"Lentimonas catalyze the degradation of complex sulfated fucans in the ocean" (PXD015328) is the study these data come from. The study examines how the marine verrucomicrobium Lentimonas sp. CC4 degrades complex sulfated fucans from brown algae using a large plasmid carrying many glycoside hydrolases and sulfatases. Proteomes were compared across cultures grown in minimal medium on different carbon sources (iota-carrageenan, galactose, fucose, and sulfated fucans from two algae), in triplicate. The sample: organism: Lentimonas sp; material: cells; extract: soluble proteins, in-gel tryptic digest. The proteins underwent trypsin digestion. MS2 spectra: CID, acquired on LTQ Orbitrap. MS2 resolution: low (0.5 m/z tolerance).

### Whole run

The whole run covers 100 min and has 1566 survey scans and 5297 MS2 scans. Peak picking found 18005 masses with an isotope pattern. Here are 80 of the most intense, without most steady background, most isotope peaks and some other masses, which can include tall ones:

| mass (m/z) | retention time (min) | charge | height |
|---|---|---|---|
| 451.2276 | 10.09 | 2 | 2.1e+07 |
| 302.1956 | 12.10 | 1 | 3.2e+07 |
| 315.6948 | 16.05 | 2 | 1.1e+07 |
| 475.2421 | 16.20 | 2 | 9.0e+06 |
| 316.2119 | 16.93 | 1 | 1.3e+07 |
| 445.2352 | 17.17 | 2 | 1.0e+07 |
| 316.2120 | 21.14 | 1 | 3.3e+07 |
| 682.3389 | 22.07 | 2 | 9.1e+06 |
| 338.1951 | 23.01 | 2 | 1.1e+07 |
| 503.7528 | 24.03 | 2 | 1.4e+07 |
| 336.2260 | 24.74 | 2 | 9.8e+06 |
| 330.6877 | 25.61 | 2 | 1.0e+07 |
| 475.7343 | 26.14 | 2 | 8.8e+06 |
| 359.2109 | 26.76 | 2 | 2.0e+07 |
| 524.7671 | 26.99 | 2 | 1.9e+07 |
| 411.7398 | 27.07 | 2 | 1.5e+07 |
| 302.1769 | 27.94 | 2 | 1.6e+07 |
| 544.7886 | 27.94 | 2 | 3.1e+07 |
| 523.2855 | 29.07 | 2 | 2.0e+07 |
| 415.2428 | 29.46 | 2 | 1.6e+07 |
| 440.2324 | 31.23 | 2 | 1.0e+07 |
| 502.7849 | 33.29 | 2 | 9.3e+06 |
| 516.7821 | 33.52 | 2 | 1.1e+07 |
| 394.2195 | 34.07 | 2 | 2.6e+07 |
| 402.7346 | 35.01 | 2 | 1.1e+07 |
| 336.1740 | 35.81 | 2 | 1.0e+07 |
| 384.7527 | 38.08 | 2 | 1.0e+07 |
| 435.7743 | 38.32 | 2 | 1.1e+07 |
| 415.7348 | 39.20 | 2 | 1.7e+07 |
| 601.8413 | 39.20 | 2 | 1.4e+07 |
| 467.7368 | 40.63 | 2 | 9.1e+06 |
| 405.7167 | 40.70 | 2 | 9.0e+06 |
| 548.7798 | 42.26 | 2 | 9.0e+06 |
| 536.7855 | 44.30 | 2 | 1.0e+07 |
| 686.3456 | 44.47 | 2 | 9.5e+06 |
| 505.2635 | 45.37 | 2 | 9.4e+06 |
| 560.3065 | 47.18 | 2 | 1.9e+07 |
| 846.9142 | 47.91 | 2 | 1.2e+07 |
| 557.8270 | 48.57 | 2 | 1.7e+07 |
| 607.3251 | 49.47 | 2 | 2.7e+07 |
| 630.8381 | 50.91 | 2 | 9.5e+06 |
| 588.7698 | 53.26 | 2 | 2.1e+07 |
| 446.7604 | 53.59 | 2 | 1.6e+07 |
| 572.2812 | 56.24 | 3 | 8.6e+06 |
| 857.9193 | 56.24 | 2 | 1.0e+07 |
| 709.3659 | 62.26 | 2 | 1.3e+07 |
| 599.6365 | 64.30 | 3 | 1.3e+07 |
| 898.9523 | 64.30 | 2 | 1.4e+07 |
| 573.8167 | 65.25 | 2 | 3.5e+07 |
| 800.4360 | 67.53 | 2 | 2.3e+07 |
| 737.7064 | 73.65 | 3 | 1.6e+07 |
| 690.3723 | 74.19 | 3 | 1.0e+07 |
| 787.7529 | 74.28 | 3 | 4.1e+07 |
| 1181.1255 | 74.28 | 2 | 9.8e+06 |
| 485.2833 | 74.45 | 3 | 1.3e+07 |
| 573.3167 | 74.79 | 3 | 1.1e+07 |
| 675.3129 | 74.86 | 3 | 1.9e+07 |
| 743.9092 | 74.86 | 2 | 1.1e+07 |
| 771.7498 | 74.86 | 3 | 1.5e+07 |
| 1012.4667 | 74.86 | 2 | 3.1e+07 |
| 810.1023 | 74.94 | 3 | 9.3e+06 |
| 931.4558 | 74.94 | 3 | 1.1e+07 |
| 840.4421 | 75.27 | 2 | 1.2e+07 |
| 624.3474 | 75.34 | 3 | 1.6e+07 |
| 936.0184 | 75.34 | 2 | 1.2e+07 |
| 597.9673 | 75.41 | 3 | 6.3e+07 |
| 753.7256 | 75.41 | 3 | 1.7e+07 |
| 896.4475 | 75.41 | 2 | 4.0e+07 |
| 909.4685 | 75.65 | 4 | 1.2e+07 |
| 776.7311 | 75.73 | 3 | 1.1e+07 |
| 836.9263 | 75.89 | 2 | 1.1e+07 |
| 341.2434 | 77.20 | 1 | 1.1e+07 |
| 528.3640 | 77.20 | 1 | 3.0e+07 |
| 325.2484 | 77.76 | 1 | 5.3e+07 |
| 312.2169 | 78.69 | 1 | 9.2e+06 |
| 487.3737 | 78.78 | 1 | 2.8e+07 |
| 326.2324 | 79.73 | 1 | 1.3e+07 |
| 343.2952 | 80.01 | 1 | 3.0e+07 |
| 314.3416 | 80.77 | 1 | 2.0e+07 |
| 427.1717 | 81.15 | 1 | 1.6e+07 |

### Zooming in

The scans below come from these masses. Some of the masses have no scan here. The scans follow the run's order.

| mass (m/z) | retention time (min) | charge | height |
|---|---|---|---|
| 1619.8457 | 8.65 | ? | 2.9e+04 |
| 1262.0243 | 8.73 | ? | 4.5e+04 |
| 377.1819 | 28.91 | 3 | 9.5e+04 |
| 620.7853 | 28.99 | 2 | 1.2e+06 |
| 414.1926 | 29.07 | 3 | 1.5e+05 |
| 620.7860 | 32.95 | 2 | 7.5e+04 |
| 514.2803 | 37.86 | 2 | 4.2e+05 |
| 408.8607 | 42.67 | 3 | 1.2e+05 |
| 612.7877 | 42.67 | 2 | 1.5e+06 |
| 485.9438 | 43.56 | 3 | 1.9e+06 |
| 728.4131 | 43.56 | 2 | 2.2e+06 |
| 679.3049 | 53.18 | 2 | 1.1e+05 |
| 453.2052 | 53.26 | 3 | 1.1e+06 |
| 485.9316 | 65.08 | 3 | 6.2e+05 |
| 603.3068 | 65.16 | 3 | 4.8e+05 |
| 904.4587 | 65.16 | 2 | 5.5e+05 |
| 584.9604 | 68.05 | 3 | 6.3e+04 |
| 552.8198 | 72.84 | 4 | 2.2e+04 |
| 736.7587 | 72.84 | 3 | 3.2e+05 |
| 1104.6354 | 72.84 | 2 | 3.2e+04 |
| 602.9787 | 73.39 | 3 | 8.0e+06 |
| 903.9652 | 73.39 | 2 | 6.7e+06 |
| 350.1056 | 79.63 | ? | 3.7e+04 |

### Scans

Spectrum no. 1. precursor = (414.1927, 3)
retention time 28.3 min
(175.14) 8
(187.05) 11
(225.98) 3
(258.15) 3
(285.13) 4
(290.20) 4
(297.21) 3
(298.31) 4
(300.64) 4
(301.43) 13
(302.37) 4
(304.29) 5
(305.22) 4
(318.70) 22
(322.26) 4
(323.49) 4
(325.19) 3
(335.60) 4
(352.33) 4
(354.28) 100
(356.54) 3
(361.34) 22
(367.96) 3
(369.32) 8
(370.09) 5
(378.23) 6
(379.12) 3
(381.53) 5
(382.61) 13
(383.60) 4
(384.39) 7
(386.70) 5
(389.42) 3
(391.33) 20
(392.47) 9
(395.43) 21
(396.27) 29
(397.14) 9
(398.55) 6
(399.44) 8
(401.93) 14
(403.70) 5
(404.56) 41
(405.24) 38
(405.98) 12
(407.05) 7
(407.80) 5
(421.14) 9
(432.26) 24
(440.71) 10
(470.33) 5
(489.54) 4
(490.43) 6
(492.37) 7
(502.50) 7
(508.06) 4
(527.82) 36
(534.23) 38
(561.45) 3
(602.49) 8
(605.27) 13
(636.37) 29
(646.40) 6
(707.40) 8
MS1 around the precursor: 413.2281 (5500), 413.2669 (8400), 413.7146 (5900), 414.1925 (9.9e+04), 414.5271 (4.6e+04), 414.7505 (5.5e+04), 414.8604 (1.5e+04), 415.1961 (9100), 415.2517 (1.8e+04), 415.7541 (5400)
Likeliest peptide: GEAYIAGM[+15.9949]AGER - almost certain, 99%
Ion assignments: 175.14 y1 | 187.05 b2 | 258.15 b3 | 318.70 y6 2+ | 354.28 y7 2+ | 396.27 b8-H2O 2+ | 401.93 y8-H2O 2+ | 405.24 b8 2+ | 421.14 b4 | 432.26 y4 | 440.71 b9 2+ | 492.37 y9 2+ | 527.82 y10 2+ | 534.23 b5 | 605.27 b6 | 636.37 y6 | 707.40 y7

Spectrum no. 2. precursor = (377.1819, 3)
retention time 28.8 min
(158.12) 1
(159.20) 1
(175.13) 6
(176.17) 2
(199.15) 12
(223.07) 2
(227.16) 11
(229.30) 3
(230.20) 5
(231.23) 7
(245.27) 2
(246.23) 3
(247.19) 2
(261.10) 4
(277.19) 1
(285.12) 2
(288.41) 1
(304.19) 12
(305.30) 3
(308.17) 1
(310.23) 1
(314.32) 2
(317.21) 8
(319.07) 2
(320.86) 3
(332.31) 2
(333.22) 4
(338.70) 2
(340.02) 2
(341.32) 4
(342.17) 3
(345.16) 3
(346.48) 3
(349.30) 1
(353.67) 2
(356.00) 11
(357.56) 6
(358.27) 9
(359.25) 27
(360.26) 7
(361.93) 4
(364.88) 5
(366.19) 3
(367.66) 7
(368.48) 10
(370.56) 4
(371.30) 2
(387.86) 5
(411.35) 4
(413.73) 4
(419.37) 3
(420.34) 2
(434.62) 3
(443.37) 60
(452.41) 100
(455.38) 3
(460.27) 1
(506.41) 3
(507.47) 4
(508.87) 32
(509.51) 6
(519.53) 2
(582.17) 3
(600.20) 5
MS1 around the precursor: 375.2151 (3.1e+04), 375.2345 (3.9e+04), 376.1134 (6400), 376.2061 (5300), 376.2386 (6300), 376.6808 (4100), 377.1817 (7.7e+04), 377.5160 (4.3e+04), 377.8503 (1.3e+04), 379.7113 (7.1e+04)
Likeliest peptide: IIEM[+15.9949]HADER - almost certain, 99%
Ion assignments: 175.13 y1 | 199.15 a2 | 227.16 b2 | 304.19 y2 | 356.00 b6 2+ or b3 | 443.37 y7-H2O 2+ | 452.41 y7 2+ | 508.87 y8 2+

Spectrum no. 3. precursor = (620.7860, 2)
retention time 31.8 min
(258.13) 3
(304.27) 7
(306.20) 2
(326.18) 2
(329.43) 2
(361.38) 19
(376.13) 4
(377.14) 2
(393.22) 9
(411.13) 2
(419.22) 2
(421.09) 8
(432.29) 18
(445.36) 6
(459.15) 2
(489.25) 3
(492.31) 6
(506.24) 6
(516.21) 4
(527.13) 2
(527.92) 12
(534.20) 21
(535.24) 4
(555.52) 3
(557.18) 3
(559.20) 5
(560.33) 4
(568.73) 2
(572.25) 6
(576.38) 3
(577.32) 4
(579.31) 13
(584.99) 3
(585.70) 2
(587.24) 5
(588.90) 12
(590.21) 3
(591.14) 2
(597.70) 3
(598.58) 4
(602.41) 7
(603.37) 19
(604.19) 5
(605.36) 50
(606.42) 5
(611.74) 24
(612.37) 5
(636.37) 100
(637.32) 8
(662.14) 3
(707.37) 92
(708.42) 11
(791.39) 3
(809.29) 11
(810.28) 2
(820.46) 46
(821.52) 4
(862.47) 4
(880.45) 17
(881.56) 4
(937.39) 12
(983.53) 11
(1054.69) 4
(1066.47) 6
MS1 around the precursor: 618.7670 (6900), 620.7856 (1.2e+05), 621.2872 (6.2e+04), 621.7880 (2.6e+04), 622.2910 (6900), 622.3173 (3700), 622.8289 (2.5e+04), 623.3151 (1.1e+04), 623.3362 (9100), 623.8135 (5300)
The same neutral mass as scan 1, at another charge, but 3 min later. Recurring here: that scan's b4, b5, b6, y4, y6, y7, y9 2+ and y10 2+.
Likeliest peptide: GEAYIAGM[+15.9949]AGER - almost certain, 99%
Ion assignments: 258.13 b3 | 304.27 y2 | 361.38 y3 | 393.22 a4 | 421.09 b4 | 432.29 y4 | 492.31 y9 2+ | 506.24 a5 | 516.21 b5-H2O | 527.92 y10 2+ | 534.20 b5 | 535.24 b5 M+1 | 577.32 a6 | 579.31 y5 | 605.36 b6 | 606.42 b6 M+1 | 611.74 parent-H2O 2+ | 636.37 y6 | 637.32 y6 M+1 | 707.37 y7 | 708.42 y7 M+1 | 791.39 b8-H2O | 809.29 b8 | 810.28 b8 M+1 | 820.46 y8 | 821.52 y8 M+1 | 862.47 b9-H2O | 880.45 b9 | 881.56 b9 M+1 | 937.39 b10 | 983.53 y9 | 1054.69 y10 | 1066.47 b11

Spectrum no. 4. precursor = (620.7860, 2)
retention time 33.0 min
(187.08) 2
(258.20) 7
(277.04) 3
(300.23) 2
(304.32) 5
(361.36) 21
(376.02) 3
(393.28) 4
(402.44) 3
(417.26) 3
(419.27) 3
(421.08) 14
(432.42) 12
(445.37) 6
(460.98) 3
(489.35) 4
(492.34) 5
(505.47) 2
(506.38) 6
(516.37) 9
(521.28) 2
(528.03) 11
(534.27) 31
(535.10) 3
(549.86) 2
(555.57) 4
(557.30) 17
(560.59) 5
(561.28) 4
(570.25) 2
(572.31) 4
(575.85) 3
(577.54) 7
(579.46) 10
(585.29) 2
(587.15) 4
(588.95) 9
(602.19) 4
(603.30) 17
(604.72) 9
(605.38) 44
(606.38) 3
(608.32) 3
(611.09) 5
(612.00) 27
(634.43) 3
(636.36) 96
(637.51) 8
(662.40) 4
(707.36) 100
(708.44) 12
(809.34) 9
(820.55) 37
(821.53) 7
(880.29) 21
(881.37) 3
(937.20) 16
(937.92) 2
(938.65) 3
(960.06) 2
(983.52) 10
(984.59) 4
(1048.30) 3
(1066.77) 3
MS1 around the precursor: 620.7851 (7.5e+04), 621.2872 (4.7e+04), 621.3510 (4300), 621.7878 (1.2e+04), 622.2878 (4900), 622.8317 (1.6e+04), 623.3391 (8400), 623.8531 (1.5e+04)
Same precursor as scan 3. The peaks in common include scan 3's y4, y5, y6, y7, y8, y9, y9 2+ and y10 2+.
Likeliest peptide: GEAYIAGM[+15.9949]AGER - almost certain, 99%
Ion assignments: 187.08 b2 | 258.20 b3 | 304.32 y2 | 361.36 y3 | 393.28 a4 | 421.08 b4 | 432.42 y4 | 492.34 y9 2+ | 506.38 a5 | 516.37 b5-H2O | 528.03 y10 2+ | 534.27 b5 | 535.10 b5 M+1 | 561.28 y5-H2O | 579.46 y5 | 605.38 b6 | 606.38 b6 M+1 | 612.00 parent-H2O 2+ | 634.43 a7 | 636.36 y6 | 637.51 y6 M+1 | 662.40 b7 | 707.36 y7 | 708.44 y7 M+1 | 809.34 b8 | 820.55 y8 | 821.53 y8 M+1 | 880.29 b9 | 881.37 b9 M+1 | 983.52 y9 | 984.59 y9 M+1

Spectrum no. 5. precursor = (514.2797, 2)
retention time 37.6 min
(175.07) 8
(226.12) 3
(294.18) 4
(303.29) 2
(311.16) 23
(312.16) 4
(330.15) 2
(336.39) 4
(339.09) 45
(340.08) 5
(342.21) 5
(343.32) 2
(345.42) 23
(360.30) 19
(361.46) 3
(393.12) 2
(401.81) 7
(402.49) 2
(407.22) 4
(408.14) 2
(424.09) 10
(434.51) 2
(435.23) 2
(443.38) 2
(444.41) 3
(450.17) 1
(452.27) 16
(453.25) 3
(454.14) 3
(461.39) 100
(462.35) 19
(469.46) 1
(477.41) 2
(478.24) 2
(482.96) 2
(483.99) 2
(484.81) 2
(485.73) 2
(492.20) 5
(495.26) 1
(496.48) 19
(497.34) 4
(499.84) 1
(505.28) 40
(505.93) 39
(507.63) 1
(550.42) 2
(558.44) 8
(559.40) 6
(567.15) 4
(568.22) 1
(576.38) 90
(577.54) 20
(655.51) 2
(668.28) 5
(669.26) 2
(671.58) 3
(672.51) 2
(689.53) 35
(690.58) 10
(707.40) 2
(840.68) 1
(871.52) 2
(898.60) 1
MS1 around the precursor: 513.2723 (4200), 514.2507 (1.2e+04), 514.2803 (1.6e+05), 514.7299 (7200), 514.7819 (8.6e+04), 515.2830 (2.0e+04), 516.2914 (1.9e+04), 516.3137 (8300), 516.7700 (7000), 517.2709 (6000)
Likeliest peptide: [-17.0265]-QNILDTGKR - almost certain, 99%
Ion assignments: 175.07 y1 | 226.12 b2 | 303.29 y2 | 311.16 a3 | 339.09 b3 | 342.21 y3-H2O | 345.42 y6 2+ | 360.30 y3 | 361.46 y3 M+1 | 401.81 y7 2+ | 444.41 y4-NH3 | 452.27 b4 | 453.25 b4 M+1 | 461.39 y4 | 462.35 y4 M+1 | 505.28 parent-H2O 2+ | 558.44 y5-H2O | 567.15 b5 | 568.22 b5 M+1 | 576.38 y5 | 577.54 y5 M+1 | 668.28 b6 | 669.26 b6 M+1 | 689.53 y6 | 690.58 y6 M+1

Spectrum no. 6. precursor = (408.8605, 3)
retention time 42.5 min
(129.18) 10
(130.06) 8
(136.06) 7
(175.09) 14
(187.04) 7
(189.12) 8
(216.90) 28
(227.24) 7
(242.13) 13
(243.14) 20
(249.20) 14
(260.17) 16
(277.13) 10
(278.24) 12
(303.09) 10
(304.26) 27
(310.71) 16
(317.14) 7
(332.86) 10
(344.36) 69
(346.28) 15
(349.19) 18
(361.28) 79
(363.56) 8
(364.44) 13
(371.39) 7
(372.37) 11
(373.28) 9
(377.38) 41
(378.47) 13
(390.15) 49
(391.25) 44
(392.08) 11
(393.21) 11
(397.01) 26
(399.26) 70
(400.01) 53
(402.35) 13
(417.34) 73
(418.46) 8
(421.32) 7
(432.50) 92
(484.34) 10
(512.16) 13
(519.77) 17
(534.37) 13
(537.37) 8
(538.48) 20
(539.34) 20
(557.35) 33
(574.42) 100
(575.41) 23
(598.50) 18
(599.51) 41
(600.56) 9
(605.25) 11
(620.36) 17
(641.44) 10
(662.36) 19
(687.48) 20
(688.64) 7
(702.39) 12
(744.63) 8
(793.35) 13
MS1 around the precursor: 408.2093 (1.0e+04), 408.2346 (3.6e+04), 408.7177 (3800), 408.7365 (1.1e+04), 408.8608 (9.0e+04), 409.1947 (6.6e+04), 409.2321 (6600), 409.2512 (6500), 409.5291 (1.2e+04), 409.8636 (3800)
Against scan 1, the neutral mass is about 16.00 Da lighter. Recurring here: scan 1's b2, b4, b5 and y1. Moved by the same mass, divided by the ion's charge: that scan's y6 to 620.36, y6 2+ to 310.71, y7 2+ to 346.28, y9 2+ to 484.34, y10 2+ to 519.77.
Likeliest peptide: GEAYIAGMAGER - almost certain, 99%
Ion assignments: 136.06 imm Y | 175.09 y1 | 187.04 b2 | 216.90 y4 2+ | 304.26 y2 | 310.71 y6 2+ | 346.28 y7 2+ | 361.28 y3 | 421.32 b4 | 432.50 y4 or b9 2+ | 484.34 y9 2+ | 519.77 y10 2+ | 534.37 b5 | 620.36 y6 | 662.36 b7 | 793.35 b8

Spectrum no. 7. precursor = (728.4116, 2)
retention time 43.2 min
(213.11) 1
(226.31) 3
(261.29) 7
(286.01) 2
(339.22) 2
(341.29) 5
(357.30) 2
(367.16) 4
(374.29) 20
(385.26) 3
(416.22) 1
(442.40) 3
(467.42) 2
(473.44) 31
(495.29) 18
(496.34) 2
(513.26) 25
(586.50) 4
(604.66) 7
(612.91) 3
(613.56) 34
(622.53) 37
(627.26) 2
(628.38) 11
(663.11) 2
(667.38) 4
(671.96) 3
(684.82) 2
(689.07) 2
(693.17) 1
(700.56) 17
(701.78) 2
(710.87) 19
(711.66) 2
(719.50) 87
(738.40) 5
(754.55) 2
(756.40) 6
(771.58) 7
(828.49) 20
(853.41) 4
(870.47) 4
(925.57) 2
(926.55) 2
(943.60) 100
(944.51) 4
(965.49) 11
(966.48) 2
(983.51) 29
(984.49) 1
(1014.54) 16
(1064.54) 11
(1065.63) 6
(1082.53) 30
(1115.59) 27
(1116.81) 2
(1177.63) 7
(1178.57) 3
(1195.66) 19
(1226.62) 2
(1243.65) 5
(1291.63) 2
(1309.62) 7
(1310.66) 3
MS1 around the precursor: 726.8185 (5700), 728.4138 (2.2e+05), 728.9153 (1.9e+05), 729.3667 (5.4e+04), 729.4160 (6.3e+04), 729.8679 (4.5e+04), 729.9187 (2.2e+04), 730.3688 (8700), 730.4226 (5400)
Likeliest peptide: IVQTADGANIVLNK - almost certain, 99%
Ion assignments: 261.29 y2 | 341.29 b3 | 357.30 y3-NH3 | 374.29 y3 | 442.40 b4 | 473.44 y4 | 495.29 b5-H2O | 513.26 b5 | 586.50 y5 | 613.56 y12-H2O 2+ | 622.53 y12 2+ | 628.38 b6 | 667.38 b7-H2O | 671.96 y13 2+ | 700.56 y6 | 719.50 parent-H2O 2+ | 738.40 b8-H2O | 756.40 b8 | 771.58 y7 | 828.49 y8 | 853.41 b9-NH3 | 870.47 b9 | 943.60 y9 | 944.51 y9 M+1 | 965.49 b10-H2O | 983.51 b10 | 984.49 b10 M+1 | 1014.54 y10 | 1064.54 b11-H2O | 1082.53 b11 | 1115.59 y11 | 1177.63 b12-H2O | 1195.66 b12 | 1243.65 y12 | 1309.62 b13 | 1310.66 b13 M+1

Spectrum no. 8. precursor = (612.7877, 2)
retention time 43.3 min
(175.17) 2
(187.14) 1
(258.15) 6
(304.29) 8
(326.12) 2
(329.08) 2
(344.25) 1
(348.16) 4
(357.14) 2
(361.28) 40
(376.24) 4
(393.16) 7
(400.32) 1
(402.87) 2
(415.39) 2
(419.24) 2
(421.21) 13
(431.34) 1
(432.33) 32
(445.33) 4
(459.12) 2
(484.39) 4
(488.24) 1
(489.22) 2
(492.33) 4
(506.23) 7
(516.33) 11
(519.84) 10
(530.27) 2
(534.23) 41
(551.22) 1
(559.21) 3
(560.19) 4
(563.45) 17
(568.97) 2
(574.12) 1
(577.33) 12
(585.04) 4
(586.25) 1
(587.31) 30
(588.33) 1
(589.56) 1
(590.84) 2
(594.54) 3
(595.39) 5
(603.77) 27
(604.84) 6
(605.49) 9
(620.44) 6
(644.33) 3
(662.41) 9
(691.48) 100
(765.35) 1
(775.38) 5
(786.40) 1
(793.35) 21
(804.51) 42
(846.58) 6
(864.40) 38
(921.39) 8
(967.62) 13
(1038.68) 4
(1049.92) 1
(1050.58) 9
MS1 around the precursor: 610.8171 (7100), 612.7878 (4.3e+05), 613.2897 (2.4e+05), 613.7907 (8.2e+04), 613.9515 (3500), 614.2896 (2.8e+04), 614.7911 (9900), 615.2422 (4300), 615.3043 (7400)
The same neutral mass as scan 6, in a different charge state. Shared peaks include that scan's b7, b8, y1, y2, y3, y6, y9 2+ and y10 2+.
Likeliest peptide: GEAYIAGMAGER - almost certain, 99%
Ion assignments: 175.17 y1 | 258.15 b3 | 304.29 y2 | 361.28 y3 | 393.16 a4 | 421.21 b4 | 432.33 y4 | 484.39 y9 2+ | 506.23 a5 | 516.33 b5-H2O | 519.84 y10 2+ | 534.23 b5 | 563.45 y5 | 577.33 a6 | 587.31 b6-H2O | 588.33 b6-H2O M+1 | 603.77 parent-H2O 2+ | 605.49 b6 | 620.44 y6 | 644.33 b7-H2O | 662.41 b7 | 691.48 y7 | 775.38 b8-H2O | 793.35 b8 | 804.51 y8 | 846.58 b9-H2O | 864.40 b9 | 921.39 b10 | 967.62 y9 | 1038.68 y10 | 1050.58 b11

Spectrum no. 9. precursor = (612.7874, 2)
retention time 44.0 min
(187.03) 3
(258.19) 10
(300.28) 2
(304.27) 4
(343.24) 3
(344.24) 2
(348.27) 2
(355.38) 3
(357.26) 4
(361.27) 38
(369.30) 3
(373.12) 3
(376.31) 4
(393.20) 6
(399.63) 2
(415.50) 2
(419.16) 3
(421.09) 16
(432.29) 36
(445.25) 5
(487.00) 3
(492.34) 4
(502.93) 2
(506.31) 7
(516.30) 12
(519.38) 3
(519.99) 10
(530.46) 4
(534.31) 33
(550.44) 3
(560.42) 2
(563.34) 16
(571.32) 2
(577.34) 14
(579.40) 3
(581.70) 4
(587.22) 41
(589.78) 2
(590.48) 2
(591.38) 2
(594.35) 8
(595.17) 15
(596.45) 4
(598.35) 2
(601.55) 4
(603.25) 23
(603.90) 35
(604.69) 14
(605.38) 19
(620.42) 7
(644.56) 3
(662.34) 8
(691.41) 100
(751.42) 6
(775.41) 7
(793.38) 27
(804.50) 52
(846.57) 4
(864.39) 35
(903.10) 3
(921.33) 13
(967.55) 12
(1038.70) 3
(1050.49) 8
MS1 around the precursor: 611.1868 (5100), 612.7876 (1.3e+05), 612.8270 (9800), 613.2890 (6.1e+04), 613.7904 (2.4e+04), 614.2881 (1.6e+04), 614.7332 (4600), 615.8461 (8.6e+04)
Same neutral mass as scan 6, at another charge. The peaks in common include that scan's b4, b5, b7, b8, y2, y3, y6 and y10 2+.
Likeliest peptide: GEAYIAGMAGER - almost certain, 99%
Ion assignments: 258.19 b3 | 304.27 y2 | 343.24 y3-H2O | 361.27 y3 | 393.20 a4 | 421.09 b4 | 432.29 y4 | 506.31 a5 | 516.30 b5-H2O | 519.99 y10 2+ | 534.31 b5 | 563.34 y5 | 577.34 a6 | 603.90 parent-H2O 2+ | 605.38 b6 | 620.42 y6 | 662.34 b7 | 691.41 y7 | 775.41 b8-H2O | 793.38 b8 | 804.50 y8 | 864.39 b9 | 921.33 b10 | 967.55 y9 | 1038.70 y10 | 1050.49 b11

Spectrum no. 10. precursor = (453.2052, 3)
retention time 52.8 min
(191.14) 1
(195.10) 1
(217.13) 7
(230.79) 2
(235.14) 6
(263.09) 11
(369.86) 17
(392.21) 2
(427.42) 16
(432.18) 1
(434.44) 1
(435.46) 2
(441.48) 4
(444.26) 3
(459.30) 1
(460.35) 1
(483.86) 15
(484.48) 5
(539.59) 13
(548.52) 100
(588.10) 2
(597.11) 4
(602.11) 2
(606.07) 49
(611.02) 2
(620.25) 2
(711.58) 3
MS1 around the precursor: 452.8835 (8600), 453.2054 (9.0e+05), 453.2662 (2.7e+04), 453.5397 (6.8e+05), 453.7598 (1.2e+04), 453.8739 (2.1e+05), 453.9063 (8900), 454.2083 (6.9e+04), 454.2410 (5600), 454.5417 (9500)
Likeliest peptide: FDELDYDRER - almost certain, 99%
Ion assignments: 235.14 a2 | 263.09 b2 | 369.86 y5 2+ | 427.42 y6 2+ | 483.86 y7 2+ | 539.59 y8-H2O 2+ or y8-NH3 2+ | 548.52 y8 2+ | 606.07 y9 2+ | 620.25 b5

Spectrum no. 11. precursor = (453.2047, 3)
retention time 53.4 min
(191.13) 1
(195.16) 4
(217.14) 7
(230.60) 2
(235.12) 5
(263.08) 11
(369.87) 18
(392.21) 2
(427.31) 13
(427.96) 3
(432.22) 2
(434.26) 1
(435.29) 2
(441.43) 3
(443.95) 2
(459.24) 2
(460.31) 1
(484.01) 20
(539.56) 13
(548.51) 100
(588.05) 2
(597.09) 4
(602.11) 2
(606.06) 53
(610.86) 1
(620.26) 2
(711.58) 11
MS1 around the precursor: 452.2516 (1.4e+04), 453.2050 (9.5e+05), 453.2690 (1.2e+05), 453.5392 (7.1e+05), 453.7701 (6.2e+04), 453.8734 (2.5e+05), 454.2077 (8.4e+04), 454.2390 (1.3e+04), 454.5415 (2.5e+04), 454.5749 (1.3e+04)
Same precursor as scan 10. Recurring here: that scan's b2, b5, y5 2+, y6 2+, y7 2+, y8 2+ and y9 2+.
Likeliest peptide: FDELDYDRER - almost certain, 99%
Ion assignments: 235.12 a2 | 263.08 b2 | 369.87 y5 2+ | 427.31 y6 2+ | 484.01 y7 2+ | 539.56 y8-H2O 2+ or y8-NH3 2+ | 548.51 y8 2+ | 606.06 y9 2+ | 620.26 b5

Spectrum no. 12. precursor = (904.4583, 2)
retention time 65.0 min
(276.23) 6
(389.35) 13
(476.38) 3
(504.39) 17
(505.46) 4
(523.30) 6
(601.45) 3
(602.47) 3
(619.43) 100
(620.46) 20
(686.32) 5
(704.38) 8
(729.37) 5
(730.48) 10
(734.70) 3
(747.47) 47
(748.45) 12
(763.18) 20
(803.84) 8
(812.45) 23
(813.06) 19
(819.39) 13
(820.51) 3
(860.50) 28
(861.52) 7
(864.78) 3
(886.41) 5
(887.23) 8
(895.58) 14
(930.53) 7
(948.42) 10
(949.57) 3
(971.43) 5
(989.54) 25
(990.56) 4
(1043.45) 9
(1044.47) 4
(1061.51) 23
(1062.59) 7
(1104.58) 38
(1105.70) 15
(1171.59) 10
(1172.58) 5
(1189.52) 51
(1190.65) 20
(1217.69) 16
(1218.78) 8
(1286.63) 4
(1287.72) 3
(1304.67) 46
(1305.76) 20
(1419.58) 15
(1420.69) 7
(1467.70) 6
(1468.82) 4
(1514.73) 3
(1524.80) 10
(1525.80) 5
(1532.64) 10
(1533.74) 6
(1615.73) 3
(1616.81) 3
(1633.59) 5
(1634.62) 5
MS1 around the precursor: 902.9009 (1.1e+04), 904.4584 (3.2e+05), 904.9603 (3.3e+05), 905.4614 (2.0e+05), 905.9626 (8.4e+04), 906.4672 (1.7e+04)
Likeliest peptide: LAVGYSLDELQN[+0.9840]DITR - more likely than not, 75%; something else - less likely, 25%
Ion assignments: 276.23 y2 | 389.35 y3 | 476.38 a5 | 504.39 y4 or b5 | 601.45 y5-H2O | 602.47 y5-NH3 | 619.43 y5 | 620.46 y5 M+1 | 686.32 b7-H2O | 704.38 b7 | 729.37 y6-H2O | 730.48 y6-NH3 | 747.47 y6 | 748.45 y6 M+1 | 763.18 y13 2+ | 812.45 y14 2+ | 819.39 b8 | 820.51 b8 M+1 | 860.50 y7 | 861.52 y7 M+1 | 895.58 parent-H2O 2+ | 930.53 b9-H2O | 948.42 b9 | 949.57 b9 M+1 | 971.43 y8-H2O | 989.54 y8 | 990.56 y8 M+1 | 1043.45 b10-H2O | 1044.47 b10-H2O M+1 | 1061.51 b10 | 1062.59 b10 M+1 | 1104.58 y9 | 1105.70 y9 M+1 | 1171.59 b11-H2O | 1189.52 b11 | 1190.65 b11 M+1 | 1217.69 y10 | 1218.78 y10 M+1 | 1304.67 y11 | 1305.76 y11 M+1 | 1419.58 b13 | 1420.69 b13 M+1 | 1467.70 y12 | 1468.82 y12 M+1 | 1514.73 b14-H2O | 1524.80 y13 | 1525.80 y13 M+1 | 1532.64 b14 | 1533.74 b14 M+1 | 1615.73 b15-H2O | 1616.81 b15-NH3

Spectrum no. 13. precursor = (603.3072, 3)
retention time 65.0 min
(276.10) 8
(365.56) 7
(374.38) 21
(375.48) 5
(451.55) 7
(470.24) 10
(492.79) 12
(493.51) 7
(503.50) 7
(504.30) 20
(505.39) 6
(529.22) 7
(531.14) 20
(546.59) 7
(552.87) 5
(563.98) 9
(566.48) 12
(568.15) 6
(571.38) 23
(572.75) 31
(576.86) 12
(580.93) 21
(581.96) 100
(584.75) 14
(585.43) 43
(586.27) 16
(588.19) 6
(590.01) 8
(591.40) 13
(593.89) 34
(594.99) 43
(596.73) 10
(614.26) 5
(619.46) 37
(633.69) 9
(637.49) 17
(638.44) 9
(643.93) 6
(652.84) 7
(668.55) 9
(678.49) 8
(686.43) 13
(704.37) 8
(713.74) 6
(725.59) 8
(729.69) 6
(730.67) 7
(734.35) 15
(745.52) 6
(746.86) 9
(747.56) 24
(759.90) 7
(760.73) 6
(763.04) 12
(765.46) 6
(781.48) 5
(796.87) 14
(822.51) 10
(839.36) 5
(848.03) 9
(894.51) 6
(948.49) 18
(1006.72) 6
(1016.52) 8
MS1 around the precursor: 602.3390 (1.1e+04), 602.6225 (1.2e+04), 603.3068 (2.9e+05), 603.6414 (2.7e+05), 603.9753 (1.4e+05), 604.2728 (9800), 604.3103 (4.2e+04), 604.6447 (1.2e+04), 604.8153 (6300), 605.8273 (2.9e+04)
Likeliest peptide: LAVGYSLDELQN[+0.9840]DITR - highly likely, 90%
Ion assignments: 374.38 y6 2+ | 504.30 y4 or b5 | 552.87 y9 2+ | 591.40 b6 | 619.46 y5 | 686.43 b7-H2O | 704.37 b7 | 734.35 y12 2+ | 747.56 y6 | 763.04 y13 2+ | 848.03 y15 2+ | 948.49 b9

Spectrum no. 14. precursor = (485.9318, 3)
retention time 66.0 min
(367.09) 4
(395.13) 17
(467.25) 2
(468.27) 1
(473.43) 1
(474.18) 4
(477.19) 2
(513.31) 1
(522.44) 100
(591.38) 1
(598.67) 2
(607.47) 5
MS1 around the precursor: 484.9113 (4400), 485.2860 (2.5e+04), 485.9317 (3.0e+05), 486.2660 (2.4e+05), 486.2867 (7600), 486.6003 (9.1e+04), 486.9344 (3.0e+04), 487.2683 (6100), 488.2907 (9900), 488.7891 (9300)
Likeliest peptide: ELGLPNIKDATER - highly likely, 90%
Ion assignments: 395.13 b4-H2O | 474.18 y8 2+ | 522.44 y9 2+ | 607.47 y11 2+

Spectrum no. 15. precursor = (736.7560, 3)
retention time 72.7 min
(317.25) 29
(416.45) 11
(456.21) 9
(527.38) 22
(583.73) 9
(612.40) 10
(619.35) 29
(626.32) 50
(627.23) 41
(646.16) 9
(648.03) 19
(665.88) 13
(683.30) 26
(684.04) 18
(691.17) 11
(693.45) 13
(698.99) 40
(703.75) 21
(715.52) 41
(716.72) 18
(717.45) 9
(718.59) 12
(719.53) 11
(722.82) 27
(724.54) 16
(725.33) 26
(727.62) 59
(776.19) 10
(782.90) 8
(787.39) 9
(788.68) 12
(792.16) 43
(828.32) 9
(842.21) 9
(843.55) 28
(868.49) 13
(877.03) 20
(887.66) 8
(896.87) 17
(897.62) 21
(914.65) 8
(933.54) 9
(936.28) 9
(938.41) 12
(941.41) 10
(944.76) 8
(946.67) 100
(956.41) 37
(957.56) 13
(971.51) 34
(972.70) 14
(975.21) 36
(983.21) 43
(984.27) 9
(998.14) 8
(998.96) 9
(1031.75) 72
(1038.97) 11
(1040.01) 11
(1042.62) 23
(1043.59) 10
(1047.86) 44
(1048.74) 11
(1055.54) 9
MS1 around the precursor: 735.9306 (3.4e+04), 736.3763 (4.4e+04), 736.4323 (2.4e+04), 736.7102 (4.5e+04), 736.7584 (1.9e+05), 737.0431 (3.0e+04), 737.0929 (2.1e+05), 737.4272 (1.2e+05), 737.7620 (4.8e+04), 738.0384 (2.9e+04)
Likeliest peptide: ITGLAAVTTQPLAGAQGELVGLK - almost certain, 99%
Ion assignments: 317.25 y3 | 416.45 y4 | 456.21 b5 | 527.38 b6 or b11 2+ | 619.35 b13 2+ | 626.32 b7 | 648.03 b14 2+ | 691.17 y14 2+ | 715.52 y7 | 716.72 y7 M+1 | 727.62 b8 | 776.19 b17 2+ | 792.16 y16 2+ | 843.55 y8 | 877.03 y18 2+ | 914.65 y9 | 946.67 b20 2+ | 956.41 b10 | 957.56 b10 M+1 | 971.51 y10 | 972.70 y10 M+1 | 975.21 b21 2+ | 1031.75 b22 2+ | 1042.62 y11 | 1043.59 y11 M+1 | 1047.86 y22 2+

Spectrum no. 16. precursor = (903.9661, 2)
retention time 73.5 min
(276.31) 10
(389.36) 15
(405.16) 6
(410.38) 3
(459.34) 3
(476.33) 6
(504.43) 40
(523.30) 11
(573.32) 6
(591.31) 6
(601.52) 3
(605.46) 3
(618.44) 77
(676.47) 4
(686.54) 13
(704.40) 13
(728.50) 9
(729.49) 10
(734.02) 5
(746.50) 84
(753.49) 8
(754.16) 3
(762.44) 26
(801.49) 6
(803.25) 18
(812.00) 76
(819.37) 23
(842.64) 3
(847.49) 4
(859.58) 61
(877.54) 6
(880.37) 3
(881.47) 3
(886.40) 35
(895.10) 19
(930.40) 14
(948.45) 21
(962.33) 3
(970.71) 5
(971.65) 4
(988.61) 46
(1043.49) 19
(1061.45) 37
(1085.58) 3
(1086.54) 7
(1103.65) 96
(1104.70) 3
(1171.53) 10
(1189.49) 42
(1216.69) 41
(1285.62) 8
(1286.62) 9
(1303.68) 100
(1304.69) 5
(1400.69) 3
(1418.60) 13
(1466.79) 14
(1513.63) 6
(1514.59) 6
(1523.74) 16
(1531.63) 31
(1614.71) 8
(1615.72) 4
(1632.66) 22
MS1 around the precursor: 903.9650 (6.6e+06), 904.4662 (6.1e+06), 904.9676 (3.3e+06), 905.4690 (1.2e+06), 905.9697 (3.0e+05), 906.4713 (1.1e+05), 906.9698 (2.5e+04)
Compared with scan 13, this peptide measures about 0.98 Da lighter. The peaks in common include scan 13's b6, b7, b9 and y12 2+.
Likeliest peptide: LAVGYSLDELQNDITR - almost certain, 99%
Ion assignments: 276.31 y2 | 389.36 y3 | 476.33 a5 | 504.43 y4 or b5 | 573.32 b6-H2O | 591.31 b6 | 601.52 y5-NH3 | 618.44 y5 | 676.47 a7 | 686.54 b7-H2O | 704.40 b7 | 728.50 y6-H2O | 729.49 y6-NH3 | 734.02 y12 2+ | 746.50 y6 | 753.49 y13-H2O 2+ | 762.44 y13 2+ | 801.49 b8-H2O | 812.00 y14 2+ | 819.37 b8 | 842.64 y7-NH3 | 847.49 y15 2+ | 859.58 y7 | 895.10 parent-H2O 2+ | 930.40 b9-H2O | 948.45 b9 | 970.71 y8-H2O | 988.61 y8 | 1043.49 b10-H2O | 1061.45 b10 | 1085.58 y9-H2O | 1086.54 y9-NH3 | 1103.65 y9 | 1104.70 y9 M+1 | 1171.53 b11-H2O | 1189.49 b11 | 1216.69 y10 | 1285.62 b12-H2O or y11-H2O | 1286.62 b12-NH3 or y11-NH3 | 1303.68 y11 | 1304.69 y11 M+1 | 1400.69 b13-H2O | 1418.60 b13 | 1466.79 y12 | 1513.63 b14-H2O | 1514.59 b14-NH3 | 1523.74 y13 | 1531.63 b14 | 1614.71 b15-H2O | 1632.66 b15

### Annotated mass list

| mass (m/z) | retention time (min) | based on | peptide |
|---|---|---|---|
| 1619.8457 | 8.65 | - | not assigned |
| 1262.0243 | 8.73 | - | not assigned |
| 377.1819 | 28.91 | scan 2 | IIEM[+15.9949]HADER |
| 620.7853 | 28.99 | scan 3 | GEAYIAGM[+15.9949]AGER |
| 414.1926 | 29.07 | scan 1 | GEAYIAGM[+15.9949]AGER |
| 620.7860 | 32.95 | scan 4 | GEAYIAGM[+15.9949]AGER |
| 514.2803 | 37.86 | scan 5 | [-17.0265]-QNILDTGKR |
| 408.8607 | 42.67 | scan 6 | GEAYIAGMAGER |
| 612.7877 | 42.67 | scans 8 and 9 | GEAYIAGMAGER |
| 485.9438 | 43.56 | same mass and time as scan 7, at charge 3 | IVQTADGANIVLNK |
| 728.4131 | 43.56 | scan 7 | IVQTADGANIVLNK |
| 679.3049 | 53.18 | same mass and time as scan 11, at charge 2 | FDELDYDRER |
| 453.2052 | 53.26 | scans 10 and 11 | FDELDYDRER |
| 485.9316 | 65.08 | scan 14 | ELGLPNIKDATER |
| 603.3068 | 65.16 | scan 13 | LAVGYSLDELQN[+0.9840]DITR |
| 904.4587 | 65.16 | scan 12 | LAVGYSLDELQN[+0.9840]DITR (uncertain) |
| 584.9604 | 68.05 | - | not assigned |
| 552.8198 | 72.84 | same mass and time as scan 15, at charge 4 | ITGLAAVTTQPLAGAQGELVGLK |
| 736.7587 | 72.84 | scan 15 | ITGLAAVTTQPLAGAQGELVGLK |
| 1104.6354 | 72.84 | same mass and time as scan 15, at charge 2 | ITGLAAVTTQPLAGAQGELVGLK |
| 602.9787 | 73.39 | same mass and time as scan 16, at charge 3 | LAVGYSLDELQNDITR |
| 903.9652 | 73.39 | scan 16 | LAVGYSLDELQNDITR |
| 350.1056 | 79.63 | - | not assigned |